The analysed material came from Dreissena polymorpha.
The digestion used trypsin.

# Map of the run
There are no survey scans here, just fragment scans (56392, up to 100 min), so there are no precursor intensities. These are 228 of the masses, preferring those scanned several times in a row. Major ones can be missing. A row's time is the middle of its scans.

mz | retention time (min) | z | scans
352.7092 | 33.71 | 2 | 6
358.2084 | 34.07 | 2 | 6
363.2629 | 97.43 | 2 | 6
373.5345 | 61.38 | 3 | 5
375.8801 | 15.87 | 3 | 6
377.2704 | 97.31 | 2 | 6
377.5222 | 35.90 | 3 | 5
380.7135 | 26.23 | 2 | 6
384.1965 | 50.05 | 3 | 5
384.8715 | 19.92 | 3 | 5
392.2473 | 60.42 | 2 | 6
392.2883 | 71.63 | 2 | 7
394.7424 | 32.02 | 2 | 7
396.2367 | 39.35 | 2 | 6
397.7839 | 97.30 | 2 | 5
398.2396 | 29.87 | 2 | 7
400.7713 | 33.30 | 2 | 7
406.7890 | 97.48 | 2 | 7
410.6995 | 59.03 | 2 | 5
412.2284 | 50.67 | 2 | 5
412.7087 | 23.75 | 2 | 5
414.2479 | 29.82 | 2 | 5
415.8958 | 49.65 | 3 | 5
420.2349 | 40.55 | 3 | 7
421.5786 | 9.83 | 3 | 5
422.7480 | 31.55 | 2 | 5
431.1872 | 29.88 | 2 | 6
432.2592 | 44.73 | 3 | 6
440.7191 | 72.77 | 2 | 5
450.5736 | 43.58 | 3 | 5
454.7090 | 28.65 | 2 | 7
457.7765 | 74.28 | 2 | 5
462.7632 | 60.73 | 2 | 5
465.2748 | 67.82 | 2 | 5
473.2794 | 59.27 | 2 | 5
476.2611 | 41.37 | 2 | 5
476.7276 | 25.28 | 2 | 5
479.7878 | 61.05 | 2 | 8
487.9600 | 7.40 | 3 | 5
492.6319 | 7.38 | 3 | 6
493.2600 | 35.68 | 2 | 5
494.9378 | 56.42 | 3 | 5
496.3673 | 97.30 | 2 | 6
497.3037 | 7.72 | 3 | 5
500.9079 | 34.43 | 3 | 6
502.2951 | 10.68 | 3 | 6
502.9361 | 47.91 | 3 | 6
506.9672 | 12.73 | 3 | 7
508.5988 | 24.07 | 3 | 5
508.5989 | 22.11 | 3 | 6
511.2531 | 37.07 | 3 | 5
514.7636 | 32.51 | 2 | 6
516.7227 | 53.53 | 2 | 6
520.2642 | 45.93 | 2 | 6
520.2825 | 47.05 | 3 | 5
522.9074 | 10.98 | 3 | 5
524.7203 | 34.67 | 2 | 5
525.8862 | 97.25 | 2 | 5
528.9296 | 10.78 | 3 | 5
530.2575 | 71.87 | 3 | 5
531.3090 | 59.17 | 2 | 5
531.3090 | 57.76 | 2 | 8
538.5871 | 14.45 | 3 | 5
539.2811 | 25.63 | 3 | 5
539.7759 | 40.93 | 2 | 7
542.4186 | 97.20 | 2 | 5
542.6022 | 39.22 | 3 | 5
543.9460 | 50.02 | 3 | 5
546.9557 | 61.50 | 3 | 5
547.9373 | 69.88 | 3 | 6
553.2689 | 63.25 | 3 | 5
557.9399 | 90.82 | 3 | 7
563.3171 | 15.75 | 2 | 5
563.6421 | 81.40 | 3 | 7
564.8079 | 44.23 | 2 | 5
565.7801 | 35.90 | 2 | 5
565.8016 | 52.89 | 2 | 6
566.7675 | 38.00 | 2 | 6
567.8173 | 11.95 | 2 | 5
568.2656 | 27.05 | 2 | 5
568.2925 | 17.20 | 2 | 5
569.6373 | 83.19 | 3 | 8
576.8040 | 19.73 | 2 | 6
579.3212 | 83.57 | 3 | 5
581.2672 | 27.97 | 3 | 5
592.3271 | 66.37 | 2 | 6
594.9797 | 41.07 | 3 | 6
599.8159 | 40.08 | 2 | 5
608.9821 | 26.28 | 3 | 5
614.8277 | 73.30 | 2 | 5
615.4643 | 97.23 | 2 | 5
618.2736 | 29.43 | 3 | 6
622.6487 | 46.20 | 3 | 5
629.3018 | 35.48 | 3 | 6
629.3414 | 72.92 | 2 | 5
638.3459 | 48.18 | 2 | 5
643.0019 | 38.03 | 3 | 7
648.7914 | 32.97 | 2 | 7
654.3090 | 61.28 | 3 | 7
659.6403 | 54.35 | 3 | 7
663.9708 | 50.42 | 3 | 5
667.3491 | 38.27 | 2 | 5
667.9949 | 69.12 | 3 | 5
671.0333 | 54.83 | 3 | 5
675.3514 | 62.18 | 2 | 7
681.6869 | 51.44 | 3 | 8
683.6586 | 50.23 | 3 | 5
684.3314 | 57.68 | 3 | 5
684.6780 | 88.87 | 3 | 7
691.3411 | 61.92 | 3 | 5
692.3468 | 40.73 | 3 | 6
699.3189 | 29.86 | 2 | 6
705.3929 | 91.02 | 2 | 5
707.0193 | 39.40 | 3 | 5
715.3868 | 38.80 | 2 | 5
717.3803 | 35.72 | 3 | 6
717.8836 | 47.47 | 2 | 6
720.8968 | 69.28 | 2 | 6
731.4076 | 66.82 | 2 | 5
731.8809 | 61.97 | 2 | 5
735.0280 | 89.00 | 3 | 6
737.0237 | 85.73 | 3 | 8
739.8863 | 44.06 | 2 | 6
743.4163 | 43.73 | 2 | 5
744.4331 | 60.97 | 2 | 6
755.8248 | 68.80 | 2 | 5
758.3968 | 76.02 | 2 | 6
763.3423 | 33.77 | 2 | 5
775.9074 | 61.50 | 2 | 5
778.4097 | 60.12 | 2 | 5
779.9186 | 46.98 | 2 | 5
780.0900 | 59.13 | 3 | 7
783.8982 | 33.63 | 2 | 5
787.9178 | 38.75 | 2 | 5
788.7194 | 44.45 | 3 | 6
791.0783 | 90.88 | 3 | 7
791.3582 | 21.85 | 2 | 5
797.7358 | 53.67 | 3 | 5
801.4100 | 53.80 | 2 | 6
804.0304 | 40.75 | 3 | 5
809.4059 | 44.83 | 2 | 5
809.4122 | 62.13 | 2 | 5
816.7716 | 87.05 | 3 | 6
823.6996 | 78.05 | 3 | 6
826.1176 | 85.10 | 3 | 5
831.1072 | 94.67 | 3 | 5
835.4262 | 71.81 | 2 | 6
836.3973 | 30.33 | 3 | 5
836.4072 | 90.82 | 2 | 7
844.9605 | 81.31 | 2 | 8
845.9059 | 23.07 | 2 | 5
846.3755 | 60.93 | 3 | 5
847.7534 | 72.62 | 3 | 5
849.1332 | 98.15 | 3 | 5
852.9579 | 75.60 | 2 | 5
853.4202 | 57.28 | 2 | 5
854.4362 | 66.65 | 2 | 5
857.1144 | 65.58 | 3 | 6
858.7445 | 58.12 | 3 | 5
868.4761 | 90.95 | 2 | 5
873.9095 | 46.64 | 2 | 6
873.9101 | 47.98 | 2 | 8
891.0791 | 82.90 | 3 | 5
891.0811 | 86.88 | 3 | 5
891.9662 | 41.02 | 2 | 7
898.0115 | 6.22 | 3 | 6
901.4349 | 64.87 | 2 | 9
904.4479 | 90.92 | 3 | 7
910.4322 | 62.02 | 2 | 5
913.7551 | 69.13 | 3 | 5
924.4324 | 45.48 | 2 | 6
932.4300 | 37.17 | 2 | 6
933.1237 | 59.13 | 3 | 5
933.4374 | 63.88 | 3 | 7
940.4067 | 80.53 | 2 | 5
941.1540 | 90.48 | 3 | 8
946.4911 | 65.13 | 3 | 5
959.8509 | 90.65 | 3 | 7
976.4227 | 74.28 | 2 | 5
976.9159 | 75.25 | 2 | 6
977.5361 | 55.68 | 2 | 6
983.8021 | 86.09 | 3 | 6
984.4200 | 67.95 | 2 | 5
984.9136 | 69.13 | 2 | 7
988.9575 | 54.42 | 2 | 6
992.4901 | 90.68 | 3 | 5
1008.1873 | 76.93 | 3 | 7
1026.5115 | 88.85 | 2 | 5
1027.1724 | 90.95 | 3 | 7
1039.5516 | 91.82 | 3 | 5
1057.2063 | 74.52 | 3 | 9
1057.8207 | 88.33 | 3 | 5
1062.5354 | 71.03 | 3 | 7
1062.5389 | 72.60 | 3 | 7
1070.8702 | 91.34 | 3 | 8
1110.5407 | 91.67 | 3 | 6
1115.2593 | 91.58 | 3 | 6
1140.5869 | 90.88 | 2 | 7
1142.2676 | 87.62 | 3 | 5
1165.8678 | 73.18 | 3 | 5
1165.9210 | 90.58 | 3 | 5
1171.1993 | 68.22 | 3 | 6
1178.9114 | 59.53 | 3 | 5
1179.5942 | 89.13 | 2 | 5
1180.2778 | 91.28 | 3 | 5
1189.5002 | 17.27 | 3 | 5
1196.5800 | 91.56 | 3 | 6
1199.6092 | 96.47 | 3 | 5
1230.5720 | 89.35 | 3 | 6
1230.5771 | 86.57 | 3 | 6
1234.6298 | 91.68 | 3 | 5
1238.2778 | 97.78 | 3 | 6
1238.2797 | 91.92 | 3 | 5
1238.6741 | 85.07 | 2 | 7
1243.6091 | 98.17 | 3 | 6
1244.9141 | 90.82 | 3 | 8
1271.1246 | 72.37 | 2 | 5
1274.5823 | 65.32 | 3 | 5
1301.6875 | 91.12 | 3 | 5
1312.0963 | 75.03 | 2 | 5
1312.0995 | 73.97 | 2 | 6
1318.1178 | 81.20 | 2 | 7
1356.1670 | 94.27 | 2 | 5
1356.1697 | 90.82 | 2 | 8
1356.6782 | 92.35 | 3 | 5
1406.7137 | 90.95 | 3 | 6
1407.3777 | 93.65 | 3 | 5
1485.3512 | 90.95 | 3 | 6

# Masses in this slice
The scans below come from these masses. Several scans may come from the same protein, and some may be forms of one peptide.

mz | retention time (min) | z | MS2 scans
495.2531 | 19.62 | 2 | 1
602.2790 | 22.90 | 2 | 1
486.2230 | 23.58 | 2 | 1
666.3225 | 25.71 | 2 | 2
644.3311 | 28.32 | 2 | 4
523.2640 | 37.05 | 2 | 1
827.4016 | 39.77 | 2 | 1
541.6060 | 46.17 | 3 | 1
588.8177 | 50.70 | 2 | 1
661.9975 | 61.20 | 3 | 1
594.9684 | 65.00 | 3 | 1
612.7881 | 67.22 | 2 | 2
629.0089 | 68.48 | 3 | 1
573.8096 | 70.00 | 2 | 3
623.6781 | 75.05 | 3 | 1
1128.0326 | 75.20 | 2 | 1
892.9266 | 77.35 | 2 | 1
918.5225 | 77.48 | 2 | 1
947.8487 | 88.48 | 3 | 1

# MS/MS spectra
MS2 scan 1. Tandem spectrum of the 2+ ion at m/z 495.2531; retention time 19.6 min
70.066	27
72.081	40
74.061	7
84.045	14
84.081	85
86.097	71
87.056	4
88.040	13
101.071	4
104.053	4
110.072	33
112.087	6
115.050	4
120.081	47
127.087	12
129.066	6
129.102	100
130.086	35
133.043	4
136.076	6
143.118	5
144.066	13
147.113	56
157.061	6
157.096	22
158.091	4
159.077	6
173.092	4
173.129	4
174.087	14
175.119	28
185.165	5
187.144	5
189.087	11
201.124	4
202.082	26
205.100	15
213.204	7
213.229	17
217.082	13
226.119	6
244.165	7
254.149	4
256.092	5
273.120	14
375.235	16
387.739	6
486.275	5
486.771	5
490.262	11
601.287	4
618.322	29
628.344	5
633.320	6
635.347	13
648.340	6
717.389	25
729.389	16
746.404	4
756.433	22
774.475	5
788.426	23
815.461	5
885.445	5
Peak labels: 175.119 [y1], 375.235 [y3], 490.262 [y4], 618.322 [y5], 717.389 [y6], 788.426 [y7], 202.082 [b2], 273.120 [b3], 158.091 [y1-NH3], 256.092 [b3-NH3], 87.056 [a1], 174.087 [a2], 72.081 [Imm-V], 74.061 [Imm-T], 84.045 [Imm-Q-NH3], 88.040 [Imm-D], 101.071 [Imm-Q], 112.087 [Imm-R-NH3]
First choice: NSAVQDTVR
Chance of being right: 0.99

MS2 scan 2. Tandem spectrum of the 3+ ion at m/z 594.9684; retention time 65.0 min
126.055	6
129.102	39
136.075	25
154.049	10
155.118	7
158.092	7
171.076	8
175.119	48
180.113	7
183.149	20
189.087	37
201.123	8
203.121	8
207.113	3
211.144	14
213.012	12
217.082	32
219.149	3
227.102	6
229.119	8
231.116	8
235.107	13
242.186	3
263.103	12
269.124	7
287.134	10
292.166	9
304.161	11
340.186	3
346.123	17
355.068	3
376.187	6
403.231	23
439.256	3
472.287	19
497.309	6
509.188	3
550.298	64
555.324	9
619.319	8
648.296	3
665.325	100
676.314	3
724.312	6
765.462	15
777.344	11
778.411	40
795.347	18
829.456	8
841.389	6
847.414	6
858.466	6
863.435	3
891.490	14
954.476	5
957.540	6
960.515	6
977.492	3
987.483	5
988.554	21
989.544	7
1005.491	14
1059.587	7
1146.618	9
Peak labels: 175.119 [y1], 304.161 [y2], 403.231 [y3], 550.298 [y4], 665.325 [y5], 778.411 [y6], 891.490 [y7], 988.554 [y8], 1059.587 [y9], 1146.618 [y10], 217.082 [b2], 346.123 [b3], 509.188 [b4], 724.312 [b6], 795.347 [b7], 1005.491 [b9], 158.092 [y1-NH3], 287.134 [y2-NH3], 648.296 [y5-NH3], 777.344 [b7-H2O], 987.483 [b9-H2O], 189.087 [a2], 977.492 [a9], 183.149 [int(PL-CO)], 201.123 [int(ID-CO)], 211.144 [int(PL)], 229.119 [int(ID)], 235.107 [int(DF-CO)], 263.103 [int(DF)], 292.166 [int(YK)], 376.187 [int(IDF)], 439.256 [int(PLID)], 136.075 [Imm-Y]
First choice: SEEYKSAPLIDFVER
Chance of being right: 0.99

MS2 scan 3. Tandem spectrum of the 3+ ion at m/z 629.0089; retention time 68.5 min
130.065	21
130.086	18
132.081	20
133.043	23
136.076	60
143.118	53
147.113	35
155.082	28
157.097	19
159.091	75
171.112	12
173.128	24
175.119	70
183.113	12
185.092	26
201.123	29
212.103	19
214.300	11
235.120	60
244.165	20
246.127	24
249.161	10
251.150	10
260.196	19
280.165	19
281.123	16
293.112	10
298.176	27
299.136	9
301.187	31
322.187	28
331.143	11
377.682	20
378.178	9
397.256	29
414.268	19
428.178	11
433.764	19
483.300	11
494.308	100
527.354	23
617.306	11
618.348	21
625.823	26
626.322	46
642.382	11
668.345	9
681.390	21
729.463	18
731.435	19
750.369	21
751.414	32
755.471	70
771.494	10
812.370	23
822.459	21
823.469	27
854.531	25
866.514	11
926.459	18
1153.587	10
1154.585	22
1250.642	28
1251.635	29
Peak labels: 147.113 [y1], 244.165 [y2], 301.187 [y3], 414.268 [y4], 527.354 [y5], 642.382 [y6], 755.471 [y7], 854.531 [y8], 171.112 [b2], 130.086 [y1-NH3], 143.118 [a2]
First choice: AVKNEVDM[Oxidation]QVLDLLGPK
Chance of being right: 0.99

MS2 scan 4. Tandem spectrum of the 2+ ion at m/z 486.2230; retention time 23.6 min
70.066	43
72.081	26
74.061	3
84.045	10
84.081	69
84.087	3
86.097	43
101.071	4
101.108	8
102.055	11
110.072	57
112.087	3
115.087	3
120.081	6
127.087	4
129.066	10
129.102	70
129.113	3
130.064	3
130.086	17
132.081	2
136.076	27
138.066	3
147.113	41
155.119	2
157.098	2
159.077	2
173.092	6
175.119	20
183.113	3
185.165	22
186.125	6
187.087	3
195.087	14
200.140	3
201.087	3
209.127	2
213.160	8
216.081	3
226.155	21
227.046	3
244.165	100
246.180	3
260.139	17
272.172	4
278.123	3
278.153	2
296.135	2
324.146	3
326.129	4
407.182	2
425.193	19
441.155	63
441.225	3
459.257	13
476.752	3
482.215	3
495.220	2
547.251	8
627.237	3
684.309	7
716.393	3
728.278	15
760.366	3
Peak labels: 147.113 [y1], 244.165 [y2], 547.251 [y5], 684.309 [y6], 425.193 [b3], 482.215 [b4], 728.278 [b6], 129.102 [y1-H2O], 130.086 [y1-NH3], 226.155 [y2-H2O], 407.182 [b3-H2O], 74.061 [a1], 260.139 [a2], 326.129 [int(HGM)], 441.155 [int(HGMD)], 70.066 [Imm-P], 84.081 [Imm-K-NH3], 101.108 [Imm-K], 110.072 [Imm-H]
First choice: TWHGMDPK
Chance of being right: 0.99

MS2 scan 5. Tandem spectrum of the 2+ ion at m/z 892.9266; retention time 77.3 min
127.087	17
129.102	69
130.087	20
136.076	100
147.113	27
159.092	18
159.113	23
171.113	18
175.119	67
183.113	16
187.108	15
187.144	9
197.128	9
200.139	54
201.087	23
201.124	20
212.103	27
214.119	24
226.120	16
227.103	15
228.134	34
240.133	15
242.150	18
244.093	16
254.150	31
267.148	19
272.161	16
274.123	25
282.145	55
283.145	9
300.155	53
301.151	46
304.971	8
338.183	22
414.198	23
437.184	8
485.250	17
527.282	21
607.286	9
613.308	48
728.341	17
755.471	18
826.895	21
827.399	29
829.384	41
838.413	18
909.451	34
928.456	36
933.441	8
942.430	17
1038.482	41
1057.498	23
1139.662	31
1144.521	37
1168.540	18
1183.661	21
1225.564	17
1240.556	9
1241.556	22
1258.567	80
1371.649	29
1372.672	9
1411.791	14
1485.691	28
Peak labels: 175.119 [y1], 338.183 [y2], 485.250 [y3], 613.308 [y4], 728.341 [y5], 829.384 [y6], 928.456 [y7], 1144.521 [y9], 1258.567 [y10], 1371.649 [y11], 1485.691 [y12], 201.087 [b2], 300.155 [b3], 414.198 [b4], 527.282 [b5], 1240.556 [y10-H2O], 827.399 [y14-H2O 2+], 282.145 [b3-H2O], 272.161 [a3], 159.113 [int(SV-CO)], 183.113 [int(VT-H2O)], 187.108 [int(SV)], 200.139 [int(NI-CO)], 201.124 [int(VT)], 214.119 [int(VN)], 228.134 [int(NI)], 244.093 [int(DQ)], 301.151 [int(SVN)], 136.076 [Imm-Y]
First choice: [Acetyl]-ASVNINSEVTDQFYR
Chance of being right: 0.99

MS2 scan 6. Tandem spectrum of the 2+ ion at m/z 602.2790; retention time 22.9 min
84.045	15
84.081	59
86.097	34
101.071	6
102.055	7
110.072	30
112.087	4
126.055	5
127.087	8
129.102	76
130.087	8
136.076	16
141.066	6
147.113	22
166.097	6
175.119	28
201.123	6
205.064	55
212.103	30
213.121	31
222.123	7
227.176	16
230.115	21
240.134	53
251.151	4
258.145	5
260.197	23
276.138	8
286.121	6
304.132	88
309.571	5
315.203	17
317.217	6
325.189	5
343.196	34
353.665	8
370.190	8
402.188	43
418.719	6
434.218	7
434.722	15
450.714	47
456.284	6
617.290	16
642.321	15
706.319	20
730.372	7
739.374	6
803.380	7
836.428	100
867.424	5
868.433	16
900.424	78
Peak labels: 175.119 [y1], 706.319 [y6], 353.665 [y6 2+], 803.380 [y7], 402.188 [y7 2+], 900.424 [y8], 450.714 [y8 2+], 205.064 [b2], 304.132 [b3], 642.321 [y6-CH4SO], 739.374 [y7-CH4SO], 370.190 [y7-CH4SO 2+], 836.428 [y8-CH4SO], 418.719 [y8-CH4SO 2+], 141.066 [b2-CH4SO], 240.134 [b3-CH4SO], 286.121 [b3-H2O], 276.138 [a3], 84.045 [Imm-E-H2O], 102.055 [Imm-E], 112.087 [Imm-R-NH3]
First choice: M[Oxidation]GVPPPETM[Oxidation]GR
Chance of being right: 0.98

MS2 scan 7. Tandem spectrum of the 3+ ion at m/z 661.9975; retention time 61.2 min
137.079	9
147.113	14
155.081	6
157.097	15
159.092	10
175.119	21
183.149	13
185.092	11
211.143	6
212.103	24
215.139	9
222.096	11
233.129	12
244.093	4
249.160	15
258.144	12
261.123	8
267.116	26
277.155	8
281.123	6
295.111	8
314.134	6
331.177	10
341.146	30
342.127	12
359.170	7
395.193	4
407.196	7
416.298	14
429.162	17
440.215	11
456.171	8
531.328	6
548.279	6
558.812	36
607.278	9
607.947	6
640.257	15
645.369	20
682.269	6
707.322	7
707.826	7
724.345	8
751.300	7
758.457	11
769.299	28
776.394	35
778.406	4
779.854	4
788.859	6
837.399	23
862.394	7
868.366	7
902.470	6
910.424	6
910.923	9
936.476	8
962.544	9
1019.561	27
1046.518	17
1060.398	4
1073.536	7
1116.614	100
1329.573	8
Peak labels: 175.119 [y1], 416.298 [y3], 531.328 [y4], 645.369 [y5], 758.457 [y6], 962.544 [y8], 1019.561 [y9], 1116.614 [y10], 558.812 [y10 2+], 778.406 [y14 2+], 185.092 [b2], 314.134 [b3], 429.162 [b4], 640.257 [b6], 769.299 [b7], 868.366 [b8], 157.097 [a2], 155.081 [int(PG)], 212.103 [int(PN)], 244.093 [int(NE)], 341.146 [int(PNE)], 342.127 [int(PED)], 359.170 [int(PGGF)], 440.215 [int(PNEV)], 456.171 [int(EDPN)], 682.269 [int(PEDPNE)]
First choice: SPEDPNEVPGGFLNDIKR
Chance of being right: 0.99

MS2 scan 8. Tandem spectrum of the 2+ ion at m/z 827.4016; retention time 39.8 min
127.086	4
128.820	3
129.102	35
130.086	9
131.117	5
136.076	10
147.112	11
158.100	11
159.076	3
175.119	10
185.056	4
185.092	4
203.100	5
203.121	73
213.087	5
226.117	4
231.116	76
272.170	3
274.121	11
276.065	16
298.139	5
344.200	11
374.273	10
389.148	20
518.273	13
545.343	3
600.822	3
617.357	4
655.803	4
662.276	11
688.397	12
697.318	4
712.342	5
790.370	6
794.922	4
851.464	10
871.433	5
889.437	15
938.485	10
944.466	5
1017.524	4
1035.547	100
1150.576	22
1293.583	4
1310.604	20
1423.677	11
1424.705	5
Peak labels: 147.112 [y1], 374.273 [y3], 617.357 [y5], 688.397 [y6], 851.464 [y7], 938.485 [y8], 1035.547 [y9], 518.273 [y9 2+], 1150.576 [y10], 1310.604 [y11], 655.803 [y11 2+], 1423.677 [y12], 712.342 [y12 2+], 231.116 [b2], 344.200 [b3], 129.102 [y1-H2O], 130.086 [y1-NH3], 1017.524 [y9-H2O], 1293.583 [y11-NH3], 203.121 [a2], 185.092 [int(PS)], 213.087 [int(DP)], 274.121 [int(IC[Carbamidomethyl])], 276.065 [int(C[Carbamidomethyl]D)], 389.148 [int(IC[Carbamidomethyl]D)], 662.276 [int(PSYAQD)], 136.076 [Imm-Y]
First choice: MVIC[Carbamidomethyl]DPSYAQDKVK
Chance of being right: 0.99

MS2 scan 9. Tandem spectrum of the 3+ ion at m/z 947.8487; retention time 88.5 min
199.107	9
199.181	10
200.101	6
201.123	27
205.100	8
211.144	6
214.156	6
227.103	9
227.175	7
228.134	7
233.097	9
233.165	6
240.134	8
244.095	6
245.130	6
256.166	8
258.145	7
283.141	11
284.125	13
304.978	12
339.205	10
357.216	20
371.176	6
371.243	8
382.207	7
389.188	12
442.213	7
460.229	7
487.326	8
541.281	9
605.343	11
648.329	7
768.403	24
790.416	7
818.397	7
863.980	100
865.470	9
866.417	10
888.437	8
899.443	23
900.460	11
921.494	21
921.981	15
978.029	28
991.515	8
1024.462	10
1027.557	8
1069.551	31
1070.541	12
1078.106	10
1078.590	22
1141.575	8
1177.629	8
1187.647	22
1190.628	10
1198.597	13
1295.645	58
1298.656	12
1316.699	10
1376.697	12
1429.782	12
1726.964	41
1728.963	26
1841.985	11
Peak labels: 487.326 [y4], 1187.647 [y10], 1316.699 [y11], 1429.782 [y12], 1726.964 [y15], 863.980 [y15 2+], 1841.985 [y16], 921.494 [y16 2+], 978.029 [y17 2+], 1027.557 [y18 2+], 1078.106 [y19 2+], 1177.629 [y21 2+], 256.166 [b3], 357.216 [b4], 339.205 [b4-H2O], 541.281 [b6-H2O], 240.134 [int(GVT-H2O)], 258.145 [int(GVT)], 389.188 [int(GVTM)]
First choice: VGVTMAQTVIDPSLLEAC[Carbamidomethyl]VRDVLNIK
Chance of being right: 0.90
Likely co-fragmented peptide: WVSMAVFSDGSYDVPEGLMYSFPVR/3 at m/z 947.11, with 371.243 [y3], 605.343 [y5], 768.403 [y6], 899.443 [y7], 1069.551 [y9], 1198.597 [y10], 1295.645 [y11]

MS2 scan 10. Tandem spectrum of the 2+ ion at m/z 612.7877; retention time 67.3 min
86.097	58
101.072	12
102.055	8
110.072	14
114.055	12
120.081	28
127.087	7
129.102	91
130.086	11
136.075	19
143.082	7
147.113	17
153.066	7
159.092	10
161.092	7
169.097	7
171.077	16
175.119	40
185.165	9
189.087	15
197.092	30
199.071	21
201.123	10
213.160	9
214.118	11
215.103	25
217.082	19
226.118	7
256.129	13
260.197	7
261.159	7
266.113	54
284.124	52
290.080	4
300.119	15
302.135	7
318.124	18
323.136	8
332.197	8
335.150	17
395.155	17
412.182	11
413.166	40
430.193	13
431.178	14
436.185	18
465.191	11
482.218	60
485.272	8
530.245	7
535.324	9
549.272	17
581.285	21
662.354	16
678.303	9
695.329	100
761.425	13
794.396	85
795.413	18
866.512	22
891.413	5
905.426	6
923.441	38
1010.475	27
Peak labels: 175.119 [y1], 335.150 [y2], 482.218 [y3], 581.285 [y4], 695.329 [y5], 794.396 [y6], 923.441 [y7], 1010.475 [y8], 114.055 [b1], 215.103 [b2], 302.135 [b3], 431.178 [b4], 530.245 [b5], 318.124 [y2-NH3], 465.191 [y3-NH3], 678.303 [y5-NH3], 905.426 [y7-H2O], 197.092 [b2-H2O], 284.124 [b3-H2O], 413.166 [b4-H2O], 161.092 [int(TS-CO)], 171.077 [int(TS-H2O)], 189.087 [int(TS)], 199.071 [int(SE-H2O)], 214.118 [int(VN)], 217.082 [int(SE)], 430.193 [int(SEVN)], 102.055 [Imm-E], 120.081 [Imm-F]
First choice: [Acetyl]-ATSEVNVFC[Carbamidomethyl]R
Chance of being right: 0.99
Likely co-fragmented peptide: GAKVEYQDALVLLC[Carbamidomethyl]EK/3 at m/z 612.66, with 147.113 [y1], 436.185 [y3], 485.272 [b5], 549.272 [y4], 662.354 [y5], 761.425 [y6]

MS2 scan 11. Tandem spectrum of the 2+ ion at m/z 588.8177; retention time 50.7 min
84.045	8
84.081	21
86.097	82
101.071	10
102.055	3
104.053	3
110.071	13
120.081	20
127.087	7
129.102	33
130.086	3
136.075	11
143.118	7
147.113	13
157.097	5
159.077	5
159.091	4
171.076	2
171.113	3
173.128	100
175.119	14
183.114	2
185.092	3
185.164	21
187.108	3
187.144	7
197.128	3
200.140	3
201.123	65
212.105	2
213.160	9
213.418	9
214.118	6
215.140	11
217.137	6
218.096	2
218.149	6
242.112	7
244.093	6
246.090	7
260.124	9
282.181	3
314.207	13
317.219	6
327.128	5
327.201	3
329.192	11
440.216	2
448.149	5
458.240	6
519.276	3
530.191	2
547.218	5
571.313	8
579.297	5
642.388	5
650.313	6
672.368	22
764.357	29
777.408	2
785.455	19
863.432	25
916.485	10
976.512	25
Peak labels: 147.113 [y1], 218.149 [y2], 317.219 [y3], 519.276 [y5], 650.313 [y6], 764.357 [y7], 863.432 [y8], 976.512 [y9], 201.123 [b2], 314.207 [b3], 129.102 [y1-H2O], 130.086 [y1-NH3], 200.140 [y2-H2O], 183.114 [b2-H2O], 173.128 [a2], 143.118 [int(VA-CO)], 171.113 [int(VA)], 185.164 [int(VI-CO)], 213.160 [int(VI)], 214.118 [int(VN)], 218.096 [int(NM-CO)], 246.090 [int(NM)], 327.201 [int(IVN)], 448.149 [int(NMSD)], 458.240 [int(IVNM)], 84.081 [Imm-K-NH3], 86.097 [Imm-L/I], 104.053 [Imm-M]
First choice: TVIVNMSDVAK
Chance of being right: 0.99

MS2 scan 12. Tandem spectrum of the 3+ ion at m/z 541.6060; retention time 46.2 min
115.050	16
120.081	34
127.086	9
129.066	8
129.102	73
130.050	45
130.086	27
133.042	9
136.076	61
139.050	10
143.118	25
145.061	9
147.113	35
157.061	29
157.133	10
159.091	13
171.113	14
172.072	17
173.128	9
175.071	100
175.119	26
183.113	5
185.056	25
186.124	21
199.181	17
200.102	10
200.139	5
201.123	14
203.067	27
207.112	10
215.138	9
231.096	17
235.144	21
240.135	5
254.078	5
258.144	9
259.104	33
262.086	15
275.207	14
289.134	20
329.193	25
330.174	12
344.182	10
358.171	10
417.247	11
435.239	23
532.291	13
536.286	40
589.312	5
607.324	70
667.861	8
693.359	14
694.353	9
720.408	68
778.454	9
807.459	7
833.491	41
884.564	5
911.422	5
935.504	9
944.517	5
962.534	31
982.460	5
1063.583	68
Peak labels: 147.113 [y1], 275.207 [y2], 435.239 [y3], 536.286 [y4], 607.324 [y5], 720.408 [y6], 833.491 [y7], 417.247 [y7 2+], 962.534 [y8], 1063.583 [y9], 532.291 [y9 2+], 203.067 [b2], 129.102 [y1-H2O], 130.086 [y1-NH3], 589.312 [y5-H2O], 944.517 [y8-H2O], 185.056 [b2-H2O], 175.071 [a2], 145.061 [int(SG)], 172.072 [int(GN)], 173.128 [int(VT-CO)], 183.113 [int(VT-H2O)], 201.123 [int(VT)], 231.096 [int(TE)], 259.104 [int(SGN)], 262.086 [int(TC[Carbamidomethyl])], 289.134 [int(C[Carbamidomethyl]K)], 344.182 [int(TEI)], 358.171 [int(SGNV)], 133.042 [Imm-C(cam)]
First choice: DSSGNVTEILATC[Carbamidomethyl]KK
Chance of being right: 0.99

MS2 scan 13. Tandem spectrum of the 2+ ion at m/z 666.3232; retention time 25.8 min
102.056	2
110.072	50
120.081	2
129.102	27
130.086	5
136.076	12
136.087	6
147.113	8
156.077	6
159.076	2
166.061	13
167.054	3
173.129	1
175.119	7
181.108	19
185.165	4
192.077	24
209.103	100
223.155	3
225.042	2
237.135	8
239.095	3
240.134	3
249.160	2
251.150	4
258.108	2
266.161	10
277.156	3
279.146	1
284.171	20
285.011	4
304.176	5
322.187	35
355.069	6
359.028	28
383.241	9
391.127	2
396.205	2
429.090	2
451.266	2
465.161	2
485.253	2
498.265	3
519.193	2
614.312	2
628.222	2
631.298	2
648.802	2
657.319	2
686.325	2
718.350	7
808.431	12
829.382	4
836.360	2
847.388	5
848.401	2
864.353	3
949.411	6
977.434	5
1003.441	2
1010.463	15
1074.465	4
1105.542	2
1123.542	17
Peak labels: 147.113 [y1], 284.171 [y2], 383.241 [y3], 498.265 [y4], 718.350 [y6], 847.388 [y7], 1010.463 [y8], 1123.542 [y9], 209.103 [b2], 322.187 [b3], 485.253 [b4], 949.411 [b8], 129.102 [y1-H2O], 130.086 [y1-NH3], 266.161 [y2-H2O], 829.382 [y7-H2O], 1105.542 [y9-H2O], 304.176 [b3-H2O], 181.108 [a2], 657.319 [precursor-H2O 2+], 223.155 [int(HL-CO)], 237.135 [int(VH)], 249.160 [int(LY-CO)], 251.150 [int(HL)], 277.156 [int(LY)], 465.161 [int(EGYD)], 102.056 [Imm-E], 110.072 [Imm-H], 136.076 [Imm-Y]
First choice: AHLYEGYDVHK
Chance of being right: 0.99

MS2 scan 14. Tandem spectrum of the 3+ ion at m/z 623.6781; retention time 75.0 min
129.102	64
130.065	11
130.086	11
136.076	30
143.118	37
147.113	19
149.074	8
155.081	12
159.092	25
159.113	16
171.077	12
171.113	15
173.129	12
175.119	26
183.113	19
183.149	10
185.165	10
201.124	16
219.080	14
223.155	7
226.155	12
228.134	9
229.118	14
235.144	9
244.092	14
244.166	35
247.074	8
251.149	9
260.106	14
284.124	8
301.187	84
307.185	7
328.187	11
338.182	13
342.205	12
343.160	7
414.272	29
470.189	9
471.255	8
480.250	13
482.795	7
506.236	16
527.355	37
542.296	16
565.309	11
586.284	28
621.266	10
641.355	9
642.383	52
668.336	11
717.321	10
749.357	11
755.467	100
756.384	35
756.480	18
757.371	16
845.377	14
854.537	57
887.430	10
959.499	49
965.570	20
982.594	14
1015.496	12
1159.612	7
Relative to scan 3, the neutral mass is about 15.99 Da lighter. Recurring here: that scan's y1, y2, y3, y4, y5, y6, y7 and y8.
Peak labels: 147.113 [y1], 244.166 [y2], 301.187 [y3], 414.272 [y4], 527.355 [y5], 642.383 [y6], 755.467 [y7], 854.537 [y8], 982.594 [y9], 171.113 [b2], 542.296 [b5], 641.355 [b6], 756.384 [b7], 887.430 [b8], 1015.496 [b9], 129.102 [y1-H2O], 130.086 [y1-NH3], 226.155 [y2-H2O], 965.570 [y9-NH3], 482.795 [y9-H2O 2+], 143.118 [a2], 155.081 [int(GP)], 201.124 [int(EV-CO)], 219.080 [int(DM-CO)], 228.134 [int(QV)], 229.118 [int(EV)], 244.092 [int(NE)], 247.074 [int(DM)], 260.106 [int(MQ)], 328.187 [int(VLD)], 342.205 [int(LDL)], 343.160 [int(NEV)], 471.255 [int(VKNE)]
First choice: AVKNEVDMQVLDLLGPK
Chance of being right: 0.99

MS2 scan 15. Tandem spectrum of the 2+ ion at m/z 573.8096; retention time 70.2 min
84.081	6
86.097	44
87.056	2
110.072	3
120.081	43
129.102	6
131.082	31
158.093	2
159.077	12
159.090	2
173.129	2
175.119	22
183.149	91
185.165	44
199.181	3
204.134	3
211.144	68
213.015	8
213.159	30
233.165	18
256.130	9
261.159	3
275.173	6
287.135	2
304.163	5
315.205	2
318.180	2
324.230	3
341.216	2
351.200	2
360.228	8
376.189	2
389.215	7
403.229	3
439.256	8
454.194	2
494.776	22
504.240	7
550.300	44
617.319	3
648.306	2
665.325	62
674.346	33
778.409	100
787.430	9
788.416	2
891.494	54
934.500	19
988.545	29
Against scan 2, the neutral mass is about 636.28 Da lighter. Recurring here: that scan's y1, y2, y3, y4, y5, y6, y7 and y8.
Peak labels: 175.119 [y1], 304.163 [y2], 403.229 [y3], 550.300 [y4], 665.325 [y5], 778.409 [y6], 891.494 [y7], 988.545 [y8], 494.776 [y8 2+], 159.077 [b2], 256.130 [b3], 158.093 [y1-NH3], 287.135 [y2-NH3], 351.200 [b4-H2O], 131.082 [a2], 183.149 [int(PL-CO)], 211.144 [int(PL)], 324.230 [int(PLI)], 376.189 [int(IDF)], 439.256 [int(PLID)], 86.097 [Imm-L/I], 120.081 [Imm-F]
First choice: SAPLIDFVER
Chance of being right: 0.99
Likely co-fragmented peptide: LVFLGLDNAGK/2 at m/z 573.83, with 204.134 [y2], 213.159 [b2], 275.173 [y3], 360.228 [b3], 389.215 [y4], 504.240 [y5], 674.346 [y7], 787.430 [y8], 934.500 [y9]

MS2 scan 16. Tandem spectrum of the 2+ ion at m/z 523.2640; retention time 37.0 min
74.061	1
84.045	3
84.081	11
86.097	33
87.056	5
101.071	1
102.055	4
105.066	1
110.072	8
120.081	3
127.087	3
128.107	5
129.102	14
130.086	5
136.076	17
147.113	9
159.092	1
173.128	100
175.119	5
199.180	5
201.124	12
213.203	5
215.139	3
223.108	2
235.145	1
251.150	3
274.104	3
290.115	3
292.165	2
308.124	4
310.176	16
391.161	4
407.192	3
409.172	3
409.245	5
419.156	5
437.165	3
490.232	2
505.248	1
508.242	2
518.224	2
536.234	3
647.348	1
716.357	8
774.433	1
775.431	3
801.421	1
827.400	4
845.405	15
Peak labels: 147.113 [y1], 310.176 [y2], 409.245 [y3], 716.357 [y6], 845.405 [y7], 201.124 [b2], 129.102 [y1-H2O], 130.086 [y1-NH3], 292.165 [y2-H2O], 827.400 [y7-H2O], 173.128 [a2], 274.104 [int(EGS)], 290.115 [int(GSY-H2O)], 308.124 [int(GSY)], 407.192 [int(GSYV)], 437.165 [int(EGSY)], 84.045 [Imm-E-H2O], 84.081 [Imm-K-NH3], 86.097 [Imm-L/I], 102.055 [Imm-E], 136.076 [Imm-Y]
First choice: SIEGSYVYK
Chance of being right: 0.99

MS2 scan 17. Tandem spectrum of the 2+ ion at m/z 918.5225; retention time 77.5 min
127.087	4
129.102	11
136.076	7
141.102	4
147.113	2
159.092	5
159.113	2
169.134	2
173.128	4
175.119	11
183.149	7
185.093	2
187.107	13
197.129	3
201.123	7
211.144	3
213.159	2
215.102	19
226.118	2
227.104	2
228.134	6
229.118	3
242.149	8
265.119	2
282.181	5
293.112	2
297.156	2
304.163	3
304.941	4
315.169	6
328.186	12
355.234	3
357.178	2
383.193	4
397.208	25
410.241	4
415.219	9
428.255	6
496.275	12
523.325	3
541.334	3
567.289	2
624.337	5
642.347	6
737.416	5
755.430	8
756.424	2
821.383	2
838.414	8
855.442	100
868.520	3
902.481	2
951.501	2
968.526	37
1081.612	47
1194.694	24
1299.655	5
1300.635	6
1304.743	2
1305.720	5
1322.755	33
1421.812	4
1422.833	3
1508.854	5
Peak labels: 175.119 [y1], 855.442 [y7], 968.526 [y8], 1081.612 [y9], 1194.694 [y10], 1322.755 [y11], 1421.812 [y12], 1508.854 [y13], 215.102 [b2], 328.186 [b3], 415.219 [b4], 642.347 [b6], 755.430 [b7], 868.520 [b8], 838.414 [y7-NH3], 951.501 [y8-NH3], 1305.720 [y11-NH3], 397.208 [b4-H2O], 496.275 [b5-H2O], 624.337 [b6-H2O], 737.416 [b7-H2O], 187.107 [a2], 173.128 [int(LS-CO)], 183.149 [int(IP-CO)], 201.123 [int(LS)], 211.144 [int(IP)], 213.159 [int(VL)], 226.118 [int(PQ)], 228.134 [int(VQ)], 242.149 [int(QI)], 355.234 [int(QII)], 567.289 [int(PQNQV)]
First choice: DVLSVQIIIPQNQVNR
Chance of being right: 0.99

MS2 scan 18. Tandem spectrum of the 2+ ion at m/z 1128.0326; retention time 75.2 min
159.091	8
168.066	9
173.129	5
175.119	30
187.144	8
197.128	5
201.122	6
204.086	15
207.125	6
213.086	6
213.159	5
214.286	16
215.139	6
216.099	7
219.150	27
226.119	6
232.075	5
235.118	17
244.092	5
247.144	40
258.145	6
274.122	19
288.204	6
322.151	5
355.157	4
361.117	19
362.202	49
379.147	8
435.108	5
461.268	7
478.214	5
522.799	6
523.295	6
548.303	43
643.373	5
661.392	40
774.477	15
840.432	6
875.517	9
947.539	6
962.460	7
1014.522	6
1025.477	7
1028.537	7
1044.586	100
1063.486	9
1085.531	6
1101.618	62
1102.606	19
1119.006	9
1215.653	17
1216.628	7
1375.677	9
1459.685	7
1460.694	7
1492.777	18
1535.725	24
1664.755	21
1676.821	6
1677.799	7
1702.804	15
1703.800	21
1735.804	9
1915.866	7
Peak labels: 362.202 [y3], 461.268 [y4], 548.303 [y5], 661.392 [y6], 774.477 [y7], 875.517 [y8], 1101.618 [y10], 1215.653 [y11], 1375.677 [y12], 1535.725 [y13], 1664.755 [y14], 1735.804 [y15], 247.144 [b2], 258.145 [y2-NH3], 643.373 [y6-H2O], 219.150 [a2], 1119.006 [precursor-H2O 2+], 173.129 [int(LS-CO)], 187.144 [int(TI-CO)], 197.128 [int(TI-H2O)], 201.122 [int(LS)], 213.159 [int(VL)], 215.139 [int(TI)], 216.099 [int(SQ)], 232.075 [int(C[Carbamidomethyl]A)], 274.122 [int(LC[Carbamidomethyl])], 361.117 [int(C[Carbamidomethyl]AE)], 435.108 [int(C[Carbamidomethyl]C[Carbamidomethyl]N)]
First choice: FVLC[Carbamidomethyl]AEC[Carbamidomethyl]C[Carbamidomethyl]NPETILSVSQK
Chance of being right: 0.99

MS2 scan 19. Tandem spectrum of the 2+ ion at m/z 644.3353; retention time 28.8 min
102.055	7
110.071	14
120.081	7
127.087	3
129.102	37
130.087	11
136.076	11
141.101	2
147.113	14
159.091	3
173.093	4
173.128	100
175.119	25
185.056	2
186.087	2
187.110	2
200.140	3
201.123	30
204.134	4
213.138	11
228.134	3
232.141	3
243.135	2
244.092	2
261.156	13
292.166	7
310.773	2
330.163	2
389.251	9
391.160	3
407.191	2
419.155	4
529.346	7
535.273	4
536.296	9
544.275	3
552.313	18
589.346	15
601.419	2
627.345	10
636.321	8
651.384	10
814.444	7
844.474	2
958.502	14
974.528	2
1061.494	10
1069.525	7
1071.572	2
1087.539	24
Against scan 16, the neutral mass is about 242.14 Da heavier. Shared peaks include scan 16's b2 and y1. Shifted by that mass: scan 16's y2 to 552.313 (y5 here), y3 to 651.384 (y6 here), y6 to 958.502 (y9 here), y7 to 1087.539 (y10 here).
Peak labels: 147.113 [y1], 204.134 [y2], 261.156 [y3], 389.251 [y4], 552.313 [y5], 651.384 [y6], 814.444 [y7], 958.502 [y9], 1087.539 [y10], 544.275 [y10 2+], 201.123 [b2], 330.163 [b3], 129.102 [y1-H2O], 130.087 [y1-NH3], 187.110 [y2-NH3], 1069.525 [y10-H2O], 535.273 [y10-H2O 2+], 173.128 [a2], 243.135 [int(IE)], 292.166 [int(YK)], 407.191 [int(GSYV)], 102.055 [Imm-E], 136.076 [Imm-Y]
First choice: SIEGSYVYKGGK
Chance of being right: 0.99

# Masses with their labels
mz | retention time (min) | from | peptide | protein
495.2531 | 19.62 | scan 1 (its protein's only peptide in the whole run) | NSAVQDTVR | Peptidase M16 N-terminal domain-containing protein (A0A9D4DGR5) (rests on one peptide)
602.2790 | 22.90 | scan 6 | M[Oxidation]GVPPPETM[Oxidation]GR | Rab GDP dissociation inhibitor (A0A9D4GSZ6)
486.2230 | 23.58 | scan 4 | TWHGMDPK | Rab GDP dissociation inhibitor (A0A9D4GSZ6)
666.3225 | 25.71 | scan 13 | AHLYEGYDVHK | Purine nucleoside phosphorylase (A0A9D4JY33)
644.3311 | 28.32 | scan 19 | SIEGSYVYKGGK | Rab GDP dissociation inhibitor (A0A9D4GSZ6)
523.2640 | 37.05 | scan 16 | SIEGSYVYK | Rab GDP dissociation inhibitor (A0A9D4GSZ6)
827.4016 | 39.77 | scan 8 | MVIC[Carbamidomethyl]DPSYAQDKVK | Rab GDP dissociation inhibitor (A0A9D4GSZ6)
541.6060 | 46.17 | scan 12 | DSSGNVTEILATC[Carbamidomethyl]KK | Probable glutamine--tRNA ligase (A0A9D4GSU7)
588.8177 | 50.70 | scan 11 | TVIVNMSDVAK | Eukaryotic translation initiation factor 5 (A0A9D4L8E5)
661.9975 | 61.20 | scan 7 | SPEDPNEVPGGFLNDIKR | Probable glutamine--tRNA ligase (A0A9D4GSU7)
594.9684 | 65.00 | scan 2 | SEEYKSAPLIDFVER | Rab GDP dissociation inhibitor (A0A9D4GSZ6)
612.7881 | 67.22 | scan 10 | [Acetyl]-ATSEVNVFC[Carbamidomethyl]R | Purine nucleoside phosphorylase (A0A9D4JY33)
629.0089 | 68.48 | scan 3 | AVKNEVDM[Oxidation]QVLDLLGPK | Probable glutamine--tRNA ligase (A0A9D4GSU7)
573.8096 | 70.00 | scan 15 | SAPLIDFVER | Rab GDP dissociation inhibitor (A0A9D4GSZ6)
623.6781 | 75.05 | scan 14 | AVKNEVDMQVLDLLGPK | Probable glutamine--tRNA ligase (A0A9D4GSU7)
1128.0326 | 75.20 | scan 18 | FVLC[Carbamidomethyl]AEC[Carbamidomethyl]C[Carbamidomethyl]NPETILSVSQK | Eukaryotic translation initiation factor 5 (A0A9D4L8E5)
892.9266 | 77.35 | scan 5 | [Acetyl]-ASVNINSEVTDQFYR | Eukaryotic translation initiation factor 5 (A0A9D4L8E5)
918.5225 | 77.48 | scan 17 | DVLSVQIIIPQNQVNR | Rab GDP dissociation inhibitor (A0A9D4GSZ6)
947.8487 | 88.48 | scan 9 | VGVTMAQTVIDPSLLEAC[Carbamidomethyl]VRDVLNIK | Probable glutamine--tRNA ligase (A0A9D4GSU7)

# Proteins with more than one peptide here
- Scans 2, 4, 6, 8, 15, 16, 17 and 19: 8 peptides of Rab GDP dissociation inhibitor (DPMN_121140, A0A9D4GSZ6). These scans cover residues 58-68, 104-115, 157-164, 194-208, 280-293 and 314-329 of its 443 residues.
- Scans 3, 7, 9, 12 and 14: 4 peptides of Probable glutamine--tRNA ligase (DPMN_121065, A0A9D4GSU7). These scans cover residues 164-180, 546-571, 660-674 and 707-724 of its 782 residues.
- Scans 5, 11 and 18: 3 peptides of Eukaryotic translation initiation factor 5 (DPMN_096265, A0A9D4L8E5). These scans cover residues 2-16, 35-45 and 97-115 of its 464 residues.
- Scans 10 and 13: 2 peptides of Purine nucleoside phosphorylase (DPMN_126390, A0A9D4JY33). These scans cover residues 2-11 and 113-123 of its 310 residues.